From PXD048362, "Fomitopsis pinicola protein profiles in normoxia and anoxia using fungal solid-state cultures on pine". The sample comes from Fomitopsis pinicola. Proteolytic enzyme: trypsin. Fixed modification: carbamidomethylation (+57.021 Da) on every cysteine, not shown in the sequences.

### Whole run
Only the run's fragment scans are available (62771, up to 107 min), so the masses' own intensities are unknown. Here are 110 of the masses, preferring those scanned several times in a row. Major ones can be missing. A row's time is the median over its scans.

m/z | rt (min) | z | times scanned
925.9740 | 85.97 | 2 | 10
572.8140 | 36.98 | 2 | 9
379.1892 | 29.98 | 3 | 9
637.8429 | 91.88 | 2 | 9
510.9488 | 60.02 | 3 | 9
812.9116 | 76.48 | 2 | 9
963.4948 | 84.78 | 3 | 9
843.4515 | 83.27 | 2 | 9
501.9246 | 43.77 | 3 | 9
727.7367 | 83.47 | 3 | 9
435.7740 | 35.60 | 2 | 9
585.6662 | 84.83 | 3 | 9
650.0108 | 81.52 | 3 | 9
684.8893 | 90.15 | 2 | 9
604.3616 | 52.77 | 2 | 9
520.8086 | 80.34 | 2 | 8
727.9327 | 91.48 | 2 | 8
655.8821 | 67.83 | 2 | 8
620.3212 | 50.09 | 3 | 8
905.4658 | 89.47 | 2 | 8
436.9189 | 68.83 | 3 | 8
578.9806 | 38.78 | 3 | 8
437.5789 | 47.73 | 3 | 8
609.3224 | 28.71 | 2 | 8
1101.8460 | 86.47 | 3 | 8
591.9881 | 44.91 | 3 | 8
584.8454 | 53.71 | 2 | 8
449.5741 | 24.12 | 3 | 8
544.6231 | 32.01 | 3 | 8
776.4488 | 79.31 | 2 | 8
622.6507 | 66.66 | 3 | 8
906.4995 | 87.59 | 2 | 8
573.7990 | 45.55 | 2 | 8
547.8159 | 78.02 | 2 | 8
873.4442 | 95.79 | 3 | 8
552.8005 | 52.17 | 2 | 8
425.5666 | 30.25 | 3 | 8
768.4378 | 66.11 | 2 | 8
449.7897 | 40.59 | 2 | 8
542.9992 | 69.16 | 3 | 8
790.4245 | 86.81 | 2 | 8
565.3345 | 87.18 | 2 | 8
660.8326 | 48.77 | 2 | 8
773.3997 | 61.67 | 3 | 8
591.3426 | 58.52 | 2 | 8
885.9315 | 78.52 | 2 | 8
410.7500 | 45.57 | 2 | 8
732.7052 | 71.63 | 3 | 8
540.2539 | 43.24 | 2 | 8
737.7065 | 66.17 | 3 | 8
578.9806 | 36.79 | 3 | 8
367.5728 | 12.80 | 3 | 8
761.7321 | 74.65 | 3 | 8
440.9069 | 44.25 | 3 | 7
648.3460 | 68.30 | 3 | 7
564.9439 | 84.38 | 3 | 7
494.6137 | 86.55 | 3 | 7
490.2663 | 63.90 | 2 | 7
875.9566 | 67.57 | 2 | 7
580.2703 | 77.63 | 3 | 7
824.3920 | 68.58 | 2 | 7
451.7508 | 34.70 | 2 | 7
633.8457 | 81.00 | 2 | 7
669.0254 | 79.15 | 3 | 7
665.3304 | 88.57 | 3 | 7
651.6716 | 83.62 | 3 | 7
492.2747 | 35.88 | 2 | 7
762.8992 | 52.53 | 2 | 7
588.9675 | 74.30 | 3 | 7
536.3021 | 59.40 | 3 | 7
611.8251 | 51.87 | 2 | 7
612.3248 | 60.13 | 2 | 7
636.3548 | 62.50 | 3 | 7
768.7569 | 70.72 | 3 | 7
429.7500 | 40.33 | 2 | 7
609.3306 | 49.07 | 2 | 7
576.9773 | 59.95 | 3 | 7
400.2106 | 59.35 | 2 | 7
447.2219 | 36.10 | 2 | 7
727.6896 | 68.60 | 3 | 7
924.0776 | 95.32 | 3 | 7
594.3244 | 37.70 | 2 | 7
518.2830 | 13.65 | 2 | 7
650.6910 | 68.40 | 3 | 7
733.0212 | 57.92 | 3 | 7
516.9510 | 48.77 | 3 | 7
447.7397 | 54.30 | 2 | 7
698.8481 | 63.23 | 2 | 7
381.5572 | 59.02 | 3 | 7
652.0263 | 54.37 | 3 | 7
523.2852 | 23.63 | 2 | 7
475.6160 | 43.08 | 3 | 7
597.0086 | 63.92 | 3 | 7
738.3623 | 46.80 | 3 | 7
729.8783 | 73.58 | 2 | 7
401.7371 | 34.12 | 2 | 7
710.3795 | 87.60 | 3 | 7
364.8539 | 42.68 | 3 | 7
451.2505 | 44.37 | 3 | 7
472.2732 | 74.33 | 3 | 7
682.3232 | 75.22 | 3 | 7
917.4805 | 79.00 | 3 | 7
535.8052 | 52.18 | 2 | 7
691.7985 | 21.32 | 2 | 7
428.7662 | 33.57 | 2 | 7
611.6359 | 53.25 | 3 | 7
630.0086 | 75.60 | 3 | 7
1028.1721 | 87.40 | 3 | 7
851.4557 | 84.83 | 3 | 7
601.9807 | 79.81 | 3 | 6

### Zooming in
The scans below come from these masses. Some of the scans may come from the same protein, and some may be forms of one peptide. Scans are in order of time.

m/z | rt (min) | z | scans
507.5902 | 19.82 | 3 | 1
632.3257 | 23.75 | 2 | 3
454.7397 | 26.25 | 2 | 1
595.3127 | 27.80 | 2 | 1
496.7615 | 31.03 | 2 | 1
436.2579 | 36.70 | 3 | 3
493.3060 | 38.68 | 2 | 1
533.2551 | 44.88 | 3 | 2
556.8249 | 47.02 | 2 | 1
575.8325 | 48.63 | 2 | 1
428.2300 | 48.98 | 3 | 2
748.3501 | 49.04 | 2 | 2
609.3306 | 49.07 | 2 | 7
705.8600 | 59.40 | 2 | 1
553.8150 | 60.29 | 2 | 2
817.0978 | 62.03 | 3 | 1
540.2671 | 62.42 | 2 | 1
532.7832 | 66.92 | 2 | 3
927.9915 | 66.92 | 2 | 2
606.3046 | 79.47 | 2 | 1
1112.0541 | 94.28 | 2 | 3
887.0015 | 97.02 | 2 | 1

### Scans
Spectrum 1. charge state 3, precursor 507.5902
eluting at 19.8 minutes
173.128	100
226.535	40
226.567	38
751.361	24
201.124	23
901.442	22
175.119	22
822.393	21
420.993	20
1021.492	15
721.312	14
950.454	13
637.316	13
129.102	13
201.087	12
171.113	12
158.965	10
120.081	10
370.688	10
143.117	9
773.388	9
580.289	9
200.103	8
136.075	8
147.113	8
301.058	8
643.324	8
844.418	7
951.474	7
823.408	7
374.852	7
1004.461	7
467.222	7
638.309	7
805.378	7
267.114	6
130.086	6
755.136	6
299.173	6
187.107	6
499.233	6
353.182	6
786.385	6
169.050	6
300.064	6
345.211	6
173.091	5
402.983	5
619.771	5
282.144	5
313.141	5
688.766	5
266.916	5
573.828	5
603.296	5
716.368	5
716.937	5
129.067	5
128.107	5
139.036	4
Best match: SIEAVAQANGPNGHR (prob. 99%)
From: FMN hydroxy acid dehydrogenase domain-containing protein (FOMPIDRAFT_1023862, S8E6K3, Fomitopsis schrenkii)
Fragment annotation: a2 = 173.128 | y1 = 175.119 | b2 = 201.124 | int VAQ = 299.173 | y9-NH3++ = 467.222 | y5 = 580.289 | y6 = 637.316 | y7 = 751.361 | y8-NH3 = 805.378 | y8 = 822.393 | y9 = 950.454 | y10-NH3 = 1004.461 | y10 = 1021.492

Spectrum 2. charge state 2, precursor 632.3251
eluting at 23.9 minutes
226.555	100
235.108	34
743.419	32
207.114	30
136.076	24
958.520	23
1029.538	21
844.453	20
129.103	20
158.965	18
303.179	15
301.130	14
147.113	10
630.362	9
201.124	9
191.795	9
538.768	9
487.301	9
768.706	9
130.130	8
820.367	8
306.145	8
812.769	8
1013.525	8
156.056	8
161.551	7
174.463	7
Best match: YAANTGAQAIAGR (prob. 99%)
From: Small ribosomal subunit protein uS2 (RPS0, S8FGR9, Fomitopsis schrenkii)
Fragment annotation: immonium Y = 136.076 | a2 = 207.114 | b2 = 235.108 | y3 = 303.179 | b3 = 306.145 | y5 = 487.301 | y8 = 743.419 | y9 = 844.453 | y10 = 958.520 | y11 = 1029.538

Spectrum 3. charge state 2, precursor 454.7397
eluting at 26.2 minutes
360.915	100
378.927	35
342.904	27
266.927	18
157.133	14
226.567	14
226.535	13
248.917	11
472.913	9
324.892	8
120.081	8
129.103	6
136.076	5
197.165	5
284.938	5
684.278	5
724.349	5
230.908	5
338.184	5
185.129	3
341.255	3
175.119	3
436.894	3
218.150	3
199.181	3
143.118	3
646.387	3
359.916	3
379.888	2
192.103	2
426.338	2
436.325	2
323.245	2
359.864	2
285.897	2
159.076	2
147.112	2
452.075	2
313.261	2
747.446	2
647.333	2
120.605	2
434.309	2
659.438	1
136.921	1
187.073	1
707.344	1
Best match: AIETFEAK (prob. 85%)
From: ATP synthase subunit d, mitochondrial (FOMPIDRAFT_1022482, S8EIG5, Fomitopsis schrenkii)
Fragment annotation: immonium F = 120.081 | y1-H2O = 129.103 | y1 = 147.112 | a2 = 157.133 | b2 = 185.129 | y2 = 218.150 | y6 = 724.349

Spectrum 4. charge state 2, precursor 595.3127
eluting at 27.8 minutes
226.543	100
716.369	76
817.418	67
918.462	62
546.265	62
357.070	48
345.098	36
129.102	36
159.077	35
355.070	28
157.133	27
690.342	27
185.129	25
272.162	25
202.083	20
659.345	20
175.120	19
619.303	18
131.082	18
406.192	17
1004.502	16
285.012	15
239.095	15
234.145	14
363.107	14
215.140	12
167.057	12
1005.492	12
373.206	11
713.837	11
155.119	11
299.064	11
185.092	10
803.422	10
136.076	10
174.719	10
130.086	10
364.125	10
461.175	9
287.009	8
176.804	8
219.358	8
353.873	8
Best match: SALTTGIGANER (prob. 99%)
From: GOLD domain-containing protein (FOMPIDRAFT_1038900, S8DSU0, Fomitopsis schrenkii)
Fragment annotation: a2 = 131.082 | b2 = 159.077 | y1 = 175.120 | b3 = 272.162 | b4 = 373.206 | y5 = 546.265 | y6 = 659.345 | y7 = 716.369 | y8 = 817.418 | y9 = 918.462

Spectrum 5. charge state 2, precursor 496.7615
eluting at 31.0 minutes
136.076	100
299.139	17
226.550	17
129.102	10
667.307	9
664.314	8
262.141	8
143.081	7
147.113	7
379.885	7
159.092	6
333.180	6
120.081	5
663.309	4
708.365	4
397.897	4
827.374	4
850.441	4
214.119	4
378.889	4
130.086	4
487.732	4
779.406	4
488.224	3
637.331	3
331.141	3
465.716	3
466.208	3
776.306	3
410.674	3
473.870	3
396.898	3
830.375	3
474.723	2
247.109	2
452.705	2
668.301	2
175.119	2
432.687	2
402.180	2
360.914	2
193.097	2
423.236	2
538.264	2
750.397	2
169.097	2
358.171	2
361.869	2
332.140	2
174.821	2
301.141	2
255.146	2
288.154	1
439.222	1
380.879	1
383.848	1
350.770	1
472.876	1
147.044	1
Best match: AAAAAVDFTR (prob. 90%)
From: ATP synthase subunit d, mitochondrial (FOMPIDRAFT_1022482, S8EIG5, Fomitopsis schrenkii)
Fragment annotation: immonium F = 120.081 | b2 = 143.081 | y1 = 175.119 | b3 = 214.119 | y3 = 423.236 | y4 = 538.264 | y5 = 637.331 | y6 = 708.365 | y7 = 779.406 | y8 = 850.441

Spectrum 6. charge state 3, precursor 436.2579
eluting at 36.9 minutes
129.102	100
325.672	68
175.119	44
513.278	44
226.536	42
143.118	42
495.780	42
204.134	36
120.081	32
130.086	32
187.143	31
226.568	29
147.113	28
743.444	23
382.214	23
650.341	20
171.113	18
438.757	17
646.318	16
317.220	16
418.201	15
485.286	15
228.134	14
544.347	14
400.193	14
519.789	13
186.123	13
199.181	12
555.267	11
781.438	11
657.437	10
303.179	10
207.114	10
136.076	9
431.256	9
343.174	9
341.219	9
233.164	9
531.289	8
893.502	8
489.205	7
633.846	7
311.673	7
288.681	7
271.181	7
Best match: RADGIHILNIGK (prob. 75%) or RADGIHIINIGK (prob. 25%)
These differ only by I and L, which have the same mass.
From: Small ribosomal subunit protein uS2 (RPS0, S8FGR9, Fomitopsis schrenkii)
Fragment annotation, taking the likeliest candidate: y1-H2O = 129.102 | y1-NH3 = 130.086 | y1 = 147.113 | y2-H2O = 186.123 | y2 = 204.134 | y3 = 317.220 | b6++ = 325.672 | int ILN = 341.219 | b3 = 343.174 | b7++ = 382.214 | b4 = 400.193 | y4 = 431.256 | b8++ = 438.757 | a5 = 485.286 | b9++ = 495.780 | b5 = 513.278 | y5 = 544.347 | b6 = 650.341 | y6 = 657.437

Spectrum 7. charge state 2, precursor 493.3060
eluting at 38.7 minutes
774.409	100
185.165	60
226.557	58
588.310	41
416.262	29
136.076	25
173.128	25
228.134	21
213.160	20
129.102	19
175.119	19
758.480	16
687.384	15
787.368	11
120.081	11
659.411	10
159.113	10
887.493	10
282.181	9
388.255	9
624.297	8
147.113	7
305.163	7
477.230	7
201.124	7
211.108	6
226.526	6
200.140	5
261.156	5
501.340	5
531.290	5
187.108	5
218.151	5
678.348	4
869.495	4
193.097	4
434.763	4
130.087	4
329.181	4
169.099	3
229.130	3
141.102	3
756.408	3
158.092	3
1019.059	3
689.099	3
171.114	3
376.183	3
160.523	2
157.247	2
Best match: VQVSAIGIAK (prob. 99%)
From: UNC-45/Cro1/She4 central domain-containing protein (FOMPIDRAFT_158901, S8G748, Fomitopsis schrenkii)
Fragment annotation: y1-H2O = 129.102 | y1-NH3 = 130.087 | y1 = 147.113 | a2 = 200.140 | y2-NH3 = 201.124 | b2-NH3 = 211.108 | y2 = 218.151 | b2 = 228.134 | y4 = 388.255 | y9-H2O++ = 434.763 | y5 = 501.340 | y7 = 659.411 | y8 = 758.480
Likely interfering peptide: VLSVGDGIAR/2 at m/z 493.78, with y1 = 175.119 | b2 = 213.160 | y4 = 416.262 | y5 = 531.290 | y6 = 588.310 | y8 = 774.409 | y9 = 887.493

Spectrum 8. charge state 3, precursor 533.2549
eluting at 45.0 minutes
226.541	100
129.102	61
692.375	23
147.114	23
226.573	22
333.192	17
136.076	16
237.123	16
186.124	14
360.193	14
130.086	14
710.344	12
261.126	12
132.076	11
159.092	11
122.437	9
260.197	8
Best match: NCDKQM[Oxidation]LPYVWK (prob. 90%)
From: Small ribosomal subunit protein uS2 (RPS0, S8FGR9, Fomitopsis schrenkii)
Fragment annotation: y1-H2O = 129.102 | y1-NH3 = 130.086 | immonium Y = 136.076 | y1 = 147.114 | immonium W = 159.092 | y2 = 333.192 | int PYV = 360.193 | y5 = 692.375

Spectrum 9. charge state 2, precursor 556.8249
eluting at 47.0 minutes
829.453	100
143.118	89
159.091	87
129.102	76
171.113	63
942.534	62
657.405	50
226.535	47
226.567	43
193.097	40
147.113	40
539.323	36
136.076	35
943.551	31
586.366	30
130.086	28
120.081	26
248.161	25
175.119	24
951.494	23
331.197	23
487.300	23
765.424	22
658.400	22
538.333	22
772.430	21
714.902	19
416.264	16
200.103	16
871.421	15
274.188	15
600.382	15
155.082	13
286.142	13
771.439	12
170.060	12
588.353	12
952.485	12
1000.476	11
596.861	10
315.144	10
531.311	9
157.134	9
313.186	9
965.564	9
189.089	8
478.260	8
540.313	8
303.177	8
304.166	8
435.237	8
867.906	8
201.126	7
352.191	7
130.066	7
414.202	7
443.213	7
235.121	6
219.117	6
Best match: AVLGDAGIIQR (prob. 99%)
From: UNC-45/Cro1/She4 central domain-containing protein (FOMPIDRAFT_158901, S8G748, Fomitopsis schrenkii)
Fragment annotation: a2 = 143.118 | b2 = 171.113 | y1 = 175.119 | int LGD = 286.142 | y2 = 303.177 | y3 = 416.264 | y5 = 586.366 | y6 = 657.405 | y7 = 772.430 | y8 = 829.453 | y9 = 942.534
Likely interfering peptide: GYWGAALGEPHTVPSK/3 at m/z 557.28, with y1 = 147.113 | y3 = 331.197 | y5 = 531.311 | y7 = 765.424 | y9 = 951.494

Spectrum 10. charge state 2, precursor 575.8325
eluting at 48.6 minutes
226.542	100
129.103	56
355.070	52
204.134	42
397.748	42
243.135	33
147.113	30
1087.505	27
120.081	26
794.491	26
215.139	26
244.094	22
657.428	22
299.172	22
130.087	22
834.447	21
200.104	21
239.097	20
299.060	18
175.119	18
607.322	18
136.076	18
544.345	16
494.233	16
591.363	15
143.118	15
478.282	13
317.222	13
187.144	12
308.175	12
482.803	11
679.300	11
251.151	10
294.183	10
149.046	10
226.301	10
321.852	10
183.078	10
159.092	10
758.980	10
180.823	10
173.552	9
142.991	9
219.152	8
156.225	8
Best match: ADGIHILNIGK (prob. 75%) or ADGIHIINIGK (prob. 25%)
These differ only by I and L, which have the same mass.
From: Small ribosomal subunit protein uS2 (RPS0, S8FGR9, Fomitopsis schrenkii)
Fragment annotation, taking the likeliest candidate: y1-H2O = 129.103 | y1-NH3 = 130.087 | y1 = 147.113 | y2 = 204.134 | b3 = 244.094 | int GIH = 308.175 | y3 = 317.222 | y7++ = 397.748 | int HILN = 478.282 | y9++ = 482.803 | b5 = 494.233 | y5 = 544.345 | b6 = 607.322 | y6 = 657.428 | y7 = 794.491 | b8 = 834.447

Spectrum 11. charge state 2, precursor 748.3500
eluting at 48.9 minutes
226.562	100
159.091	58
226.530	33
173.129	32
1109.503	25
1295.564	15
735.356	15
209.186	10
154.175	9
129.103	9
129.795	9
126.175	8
Best match: SLWSSEATVDDSAK (prob. 60%)
From: UNC-45/Cro1/She4 central domain-containing protein (FOMPIDRAFT_158901, S8G748, Fomitopsis schrenkii), if the peptide is right
Fragment annotation: y1-H2O = 129.103 | immonium W = 159.091 | a2 = 173.129 | y7 = 735.356 | y11 = 1109.503 | y12 = 1295.564

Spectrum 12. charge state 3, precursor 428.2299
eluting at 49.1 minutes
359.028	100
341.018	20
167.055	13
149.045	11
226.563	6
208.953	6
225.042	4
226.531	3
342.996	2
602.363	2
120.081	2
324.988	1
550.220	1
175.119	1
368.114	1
Best match: HDDVTISLLNR (prob. 90%)
From: FMN hydroxy acid dehydrogenase domain-containing protein (FOMPIDRAFT_1023862, S8E6K3, Fomitopsis schrenkii)
Fragment annotation: y1 = 175.119 | b3 = 368.114 | b5-H2O = 550.220 | y5 = 602.363

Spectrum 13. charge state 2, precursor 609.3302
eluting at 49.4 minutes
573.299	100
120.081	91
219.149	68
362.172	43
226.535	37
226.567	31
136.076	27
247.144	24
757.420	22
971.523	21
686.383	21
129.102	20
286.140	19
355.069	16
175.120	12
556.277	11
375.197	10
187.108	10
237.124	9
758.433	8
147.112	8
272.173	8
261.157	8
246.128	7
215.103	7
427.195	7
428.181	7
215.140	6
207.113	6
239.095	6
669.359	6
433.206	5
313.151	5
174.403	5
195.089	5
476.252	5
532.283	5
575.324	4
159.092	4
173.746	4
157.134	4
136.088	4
Best match: FVDVAIPTNNK (prob. 99%)
From: Small ribosomal subunit protein uS2 (RPS0, S8FGR9, Fomitopsis schrenkii)
Fragment annotation: immonium F = 120.081 | y1-H2O = 129.102 | y1 = 147.112 | int VD-CO = 187.108 | int VD = 215.103 | a2 = 219.149 | b2 = 247.144 | y2 = 261.157 | int DVA = 286.140 | int PTN = 313.151 | b3 = 362.172 | y3 = 375.197 | int PTNN = 427.195 | y4 = 476.252 | b5 = 532.283 | y5-NH3 = 556.277 | y5 = 573.299 | y6-NH3 = 669.359 | y6 = 686.383 | y7 = 757.420 | y9 = 971.523

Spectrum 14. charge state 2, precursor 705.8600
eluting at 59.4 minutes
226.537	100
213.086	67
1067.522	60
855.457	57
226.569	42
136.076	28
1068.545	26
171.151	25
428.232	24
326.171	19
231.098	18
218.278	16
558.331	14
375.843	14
Best match: [Acetyl]-STLPDPEANPVTK (prob. 90%)
From: FMN hydroxy acid dehydrogenase domain-containing protein (FOMPIDRAFT_1023862, S8E6K3, Fomitopsis schrenkii)
Fragment annotation: b2-H2O = 213.086 | b2 = 231.098 | b3-H2O = 326.171 | y8++ = 428.232 | y5 = 558.331 | y8 = 855.457

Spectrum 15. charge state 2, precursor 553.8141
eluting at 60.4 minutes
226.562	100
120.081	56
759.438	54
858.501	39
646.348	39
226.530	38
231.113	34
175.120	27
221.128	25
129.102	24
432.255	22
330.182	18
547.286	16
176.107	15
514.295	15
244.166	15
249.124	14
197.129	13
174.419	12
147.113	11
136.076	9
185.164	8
Best match: FTVLVDSGIR (prob. 99%)
From: FMN hydroxy acid dehydrogenase domain-containing protein (FOMPIDRAFT_1023862, S8E6K3, Fomitopsis schrenkii)
Fragment annotation: immonium F = 120.081 | y1 = 175.120 | a2 = 221.128 | b2-H2O = 231.113 | b2 = 249.124 | b3-H2O = 330.182 | y4 = 432.255 | y5 = 547.286 | y6 = 646.348 | y7 = 759.438 | y8 = 858.501

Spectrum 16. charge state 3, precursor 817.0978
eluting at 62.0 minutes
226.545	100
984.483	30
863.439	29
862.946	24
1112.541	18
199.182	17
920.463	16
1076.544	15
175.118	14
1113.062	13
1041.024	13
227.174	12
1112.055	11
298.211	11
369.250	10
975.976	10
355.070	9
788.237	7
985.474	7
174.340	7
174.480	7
Best match: IIAAIENPNDVCVISARPFGHR (prob. 90%)
From: Small ribosomal subunit protein uS2 (RPS0, S8FGR9, Fomitopsis schrenkii)
Fragment annotation: y1 = 175.118 | a2 = 199.182 | b2 = 227.174 | b3 = 298.211 | b4 = 369.250 | y15++ = 862.946 | y17-NH3++ = 975.976 | y17++ = 984.483 | y18++ = 1041.024 | y19++ = 1076.544 | y20++ = 1112.055

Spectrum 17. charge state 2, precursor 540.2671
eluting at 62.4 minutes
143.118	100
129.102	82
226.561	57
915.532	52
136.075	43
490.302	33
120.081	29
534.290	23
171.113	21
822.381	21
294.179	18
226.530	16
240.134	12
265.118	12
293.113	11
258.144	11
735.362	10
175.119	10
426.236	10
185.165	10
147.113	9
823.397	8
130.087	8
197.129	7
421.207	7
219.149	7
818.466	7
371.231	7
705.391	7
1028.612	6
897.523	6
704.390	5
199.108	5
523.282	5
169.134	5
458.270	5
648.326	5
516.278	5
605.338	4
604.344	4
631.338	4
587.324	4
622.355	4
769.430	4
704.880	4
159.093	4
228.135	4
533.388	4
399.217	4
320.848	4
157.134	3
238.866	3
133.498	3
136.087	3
Best match: SGLSSWTWR (prob. 90%)
From: UNC-45/Cro1/She4 central domain-containing protein (FOMPIDRAFT_158901, S8G748, Fomitopsis schrenkii)
Fragment annotation: immonium W = 159.093 | y1 = 175.119 | b3-H2O = 240.134 | b3 = 258.144 | y4 = 648.326 | y5 = 735.362 | y6 = 822.381
Likely interfering peptide: AVYEKIPTLNPVFK/3 at m/z 540.31, with y1 = 147.113 | b2 = 171.113 | y4 = 490.302 | y5 = 604.344 | y8 = 915.532 | y9 = 1028.612

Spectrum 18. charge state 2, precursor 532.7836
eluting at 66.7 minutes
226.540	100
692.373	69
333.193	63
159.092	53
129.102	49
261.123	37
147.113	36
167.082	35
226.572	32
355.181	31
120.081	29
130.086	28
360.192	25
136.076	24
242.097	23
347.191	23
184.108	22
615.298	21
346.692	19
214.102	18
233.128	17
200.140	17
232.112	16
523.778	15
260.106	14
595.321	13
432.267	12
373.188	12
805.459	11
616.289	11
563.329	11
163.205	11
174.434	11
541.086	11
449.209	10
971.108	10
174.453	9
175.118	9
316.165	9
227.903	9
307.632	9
Against scan 8, the neutral mass is about 533.19 Da lighter. Shared peaks include that scan's y1, y2 and y5.
Best match: QMLPYVWK (prob. 99%)
From: Small ribosomal subunit protein uS2 (RPS0, S8FGR9, Fomitopsis schrenkii)
Fragment annotation: y1-H2O = 129.102 | y1-NH3 = 130.086 | immonium Y = 136.076 | y1 = 147.113 | immonium W = 159.092 | a2 = 232.112 | int PY-CO = 233.128 | b2-H2O = 242.097 | b2 = 260.106 | int PY = 261.123 | y2-NH3 = 316.165 | y2 = 333.193 | y5++ = 346.692 | b3-H2O = 355.181 | int PYV = 360.192 | b3 = 373.188 | y3 = 432.267 | p-H2O++ = 523.778 | y4 = 595.321 | b5-H2O = 615.298 | b5-NH3 = 616.289 | y5 = 692.373 | y6 = 805.459

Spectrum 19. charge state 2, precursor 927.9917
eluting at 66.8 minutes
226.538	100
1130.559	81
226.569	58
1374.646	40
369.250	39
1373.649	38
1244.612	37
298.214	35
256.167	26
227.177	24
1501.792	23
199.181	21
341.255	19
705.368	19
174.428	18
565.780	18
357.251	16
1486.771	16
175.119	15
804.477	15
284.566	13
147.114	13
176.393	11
Compared with scan 16, this peptide measures about 594.30 Da lighter. Shared peaks include that scan's b2, b3, b4 and y1.
Best match: IIAAIENPNDVCVISAR (prob. 99%)
From: Small ribosomal subunit protein uS2 (RPS0, S8FGR9, Fomitopsis schrenkii)
Fragment annotation: y1 = 175.119 | a2 = 199.181 | b2 = 227.177 | int IAA = 256.167 | b3 = 298.214 | a4 = 341.255 | b4 = 369.250 | y10++ = 565.780 | y6 = 705.368 | b8-H2O = 804.477 | y10 = 1130.559 | y11 = 1244.612 | y12 = 1373.649 | y12 isotope = 1374.646

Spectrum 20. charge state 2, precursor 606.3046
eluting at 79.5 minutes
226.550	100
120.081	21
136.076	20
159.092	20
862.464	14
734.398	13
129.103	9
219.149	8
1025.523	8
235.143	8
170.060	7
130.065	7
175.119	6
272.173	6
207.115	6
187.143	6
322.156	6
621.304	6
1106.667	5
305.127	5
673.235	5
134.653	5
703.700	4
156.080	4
Best match: WYQLYWPR (prob. 99%)
From: FMN hydroxy acid dehydrogenase domain-containing protein (FOMPIDRAFT_1023862, S8E6K3, Fomitopsis schrenkii)
Fragment annotation: immonium Y = 136.076 | immonium W = 159.092 | y1 = 175.119 | y2 = 272.173 | a2 = 322.156 | y4 = 621.304 | y5 = 734.398 | y6 = 862.464 | y7 = 1025.523

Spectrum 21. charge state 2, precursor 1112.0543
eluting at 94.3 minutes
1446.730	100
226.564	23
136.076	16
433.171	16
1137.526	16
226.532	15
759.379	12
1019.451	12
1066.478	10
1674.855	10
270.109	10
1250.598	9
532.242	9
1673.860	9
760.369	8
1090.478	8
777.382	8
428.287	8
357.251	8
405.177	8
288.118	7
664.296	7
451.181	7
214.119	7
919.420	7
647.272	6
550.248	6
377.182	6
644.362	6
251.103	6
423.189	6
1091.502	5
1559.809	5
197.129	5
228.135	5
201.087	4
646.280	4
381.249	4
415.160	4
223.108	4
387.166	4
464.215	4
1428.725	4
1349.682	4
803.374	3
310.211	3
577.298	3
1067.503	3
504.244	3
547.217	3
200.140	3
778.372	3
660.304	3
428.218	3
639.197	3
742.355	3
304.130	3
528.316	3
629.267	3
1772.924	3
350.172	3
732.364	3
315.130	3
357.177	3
Best match: EASYVNIPVIAFCDTDAPLK (prob. 99%)
From: Small ribosomal subunit protein uS2 (RPS0, S8FGR9, Fomitopsis schrenkii)
Fragment annotation: immonium Y = 136.076 | int PV = 197.129 | int NI-CO = 200.140 | b2 = 201.087 | int VN = 214.119 | int SY-CO = 223.108 | int NI = 228.135 | int SY = 251.103 | b3-H2O = 270.109 | b3 = 288.118 | int IPV = 310.211 | int SYV = 350.172 | y3 = 357.251 | int YVN = 377.182 | int PVIA = 381.249 | a4 = 423.189 | y4 = 428.287 | b4-H2O = 433.171 | b4 = 451.181 | int SYVN = 464.215 | int PVIAF = 528.316 | b5-H2O = 532.242 | b5 = 550.248 | y6 = 644.362 | b6-H2O = 646.280 | b6-NH3 = 647.272 | b6 = 664.296 | y7-NH3 = 742.355 | y7 = 759.379 | b7 = 777.382 | y8 = 919.420 | y9 = 1066.478 | y10 = 1137.526 | y11 = 1250.598 | y12 = 1349.682 | y13-H2O = 1428.725 | y13 = 1446.730 | y14 = 1559.809 | y15 = 1673.860 | y15 isotope = 1674.855 | y16 = 1772.924

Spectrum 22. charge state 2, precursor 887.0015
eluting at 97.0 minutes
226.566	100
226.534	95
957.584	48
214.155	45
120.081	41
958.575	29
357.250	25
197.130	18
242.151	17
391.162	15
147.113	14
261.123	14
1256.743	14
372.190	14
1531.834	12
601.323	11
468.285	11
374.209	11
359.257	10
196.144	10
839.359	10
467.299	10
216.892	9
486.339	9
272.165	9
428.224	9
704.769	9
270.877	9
Best match: QLFGADALPYLVQPLK (prob. 90%)
From: UNC-45/Cro1/She4 central domain-containing protein (FOMPIDRAFT_158901, S8G748, Fomitopsis schrenkii)
Fragment annotation: immonium F = 120.081 | y1 = 147.113 | a2 = 214.155 | b2 = 242.151 | y3 = 357.250 | b3-NH3 = 372.190 | int LPY = 374.209 | int FGAD = 391.162 | b4-H2O = 428.224 | y4-H2O = 467.299 | y4-NH3 = 468.285 | y8 = 957.584 | y11 = 1256.743 | y14 = 1531.834

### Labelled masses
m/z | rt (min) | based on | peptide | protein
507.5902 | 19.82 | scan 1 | SIEAVAQANGPNGHR | FMN hydroxy acid dehydrogenase domain-containing protein (S8E6K3)
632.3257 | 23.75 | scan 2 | YAANTGAQAIAGR | RPS0
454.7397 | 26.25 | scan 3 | AIETFEAK | ATP synthase subunit d, mitochondrial (S8EIG5)
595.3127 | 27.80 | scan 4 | SALTTGIGANER | GOLD domain-containing protein (S8DSU0)
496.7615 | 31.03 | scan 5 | AAAAAVDFTR | ATP synthase subunit d, mitochondrial (S8EIG5)
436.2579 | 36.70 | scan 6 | RADGIHILNIGK (I or L uncertain) | RPS0
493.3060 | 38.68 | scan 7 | VQVSAIGIAK | UNC-45/Cro1/She4 central domain-containing protein (S8G748)
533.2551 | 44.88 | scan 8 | NCDKQM[Oxidation]LPYVWK | RPS0
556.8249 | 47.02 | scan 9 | AVLGDAGIIQR | UNC-45/Cro1/She4 central domain-containing protein (S8G748)
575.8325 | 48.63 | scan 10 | ADGIHILNIGK (I or L uncertain) | RPS0
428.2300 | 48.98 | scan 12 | HDDVTISLLNR | FMN hydroxy acid dehydrogenase domain-containing protein (S8E6K3)
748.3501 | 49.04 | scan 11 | SLWSSEATVDDSAK (uncertain) | UNC-45/Cro1/She4 central domain-containing protein (S8G748), if the peptide is right
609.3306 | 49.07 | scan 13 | FVDVAIPTNNK | RPS0
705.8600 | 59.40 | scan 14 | [Acetyl]-STLPDPEANPVTK | FMN hydroxy acid dehydrogenase domain-containing protein (S8E6K3)
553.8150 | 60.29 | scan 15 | FTVLVDSGIR | FMN hydroxy acid dehydrogenase domain-containing protein (S8E6K3)
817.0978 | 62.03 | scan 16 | IIAAIENPNDVCVISARPFGHR | RPS0
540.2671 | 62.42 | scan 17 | SGLSSWTWR | UNC-45/Cro1/She4 central domain-containing protein (S8G748)
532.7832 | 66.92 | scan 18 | QMLPYVWK | RPS0
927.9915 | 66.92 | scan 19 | IIAAIENPNDVCVISAR | RPS0
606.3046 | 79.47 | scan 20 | WYQLYWPR | FMN hydroxy acid dehydrogenase domain-containing protein (S8E6K3)
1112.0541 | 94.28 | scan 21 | EASYVNIPVIAFCDTDAPLK | RPS0
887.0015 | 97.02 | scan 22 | QLFGADALPYLVQPLK | UNC-45/Cro1/She4 central domain-containing protein (S8G748)

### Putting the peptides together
- Scans 1, 12, 14, 15 and 20: 5 peptides of FMN hydroxy acid dehydrogenase domain-containing protein (FOMPIDRAFT_1023862, S8E6K3, Fomitopsis schrenkii). These scans cover residues 2-14, 147-180 and 358-367 of its 438 residues.
- Scans 2, 6, 8, 10, 13, 16, 18, 19 and 21: 9 peptides of Small ribosomal subunit protein uS2 (RPS0, S8FGR9, Fomitopsis schrenkii). These scans cover residues 30-41, 43-54, 65-86, 91-103 and 137-167 of its 298 residues.
- Scans 3 and 5: 2 peptides of ATP synthase subunit d, mitochondrial (FOMPIDRAFT_1022482, S8EIG5, Fomitopsis schrenkii). These scans cover residues 5-14 and 91-98 of its 173 residues.
- Scans 7, 9, 17 and 22: 4 peptides of UNC-45/Cro1/She4 central domain-containing protein (FOMPIDRAFT_158901, S8G748, Fomitopsis schrenkii). These scans cover residues 118-126, 144-159, 377-387 and 404-413 of its 653 residues. Scan 11 may belong here too.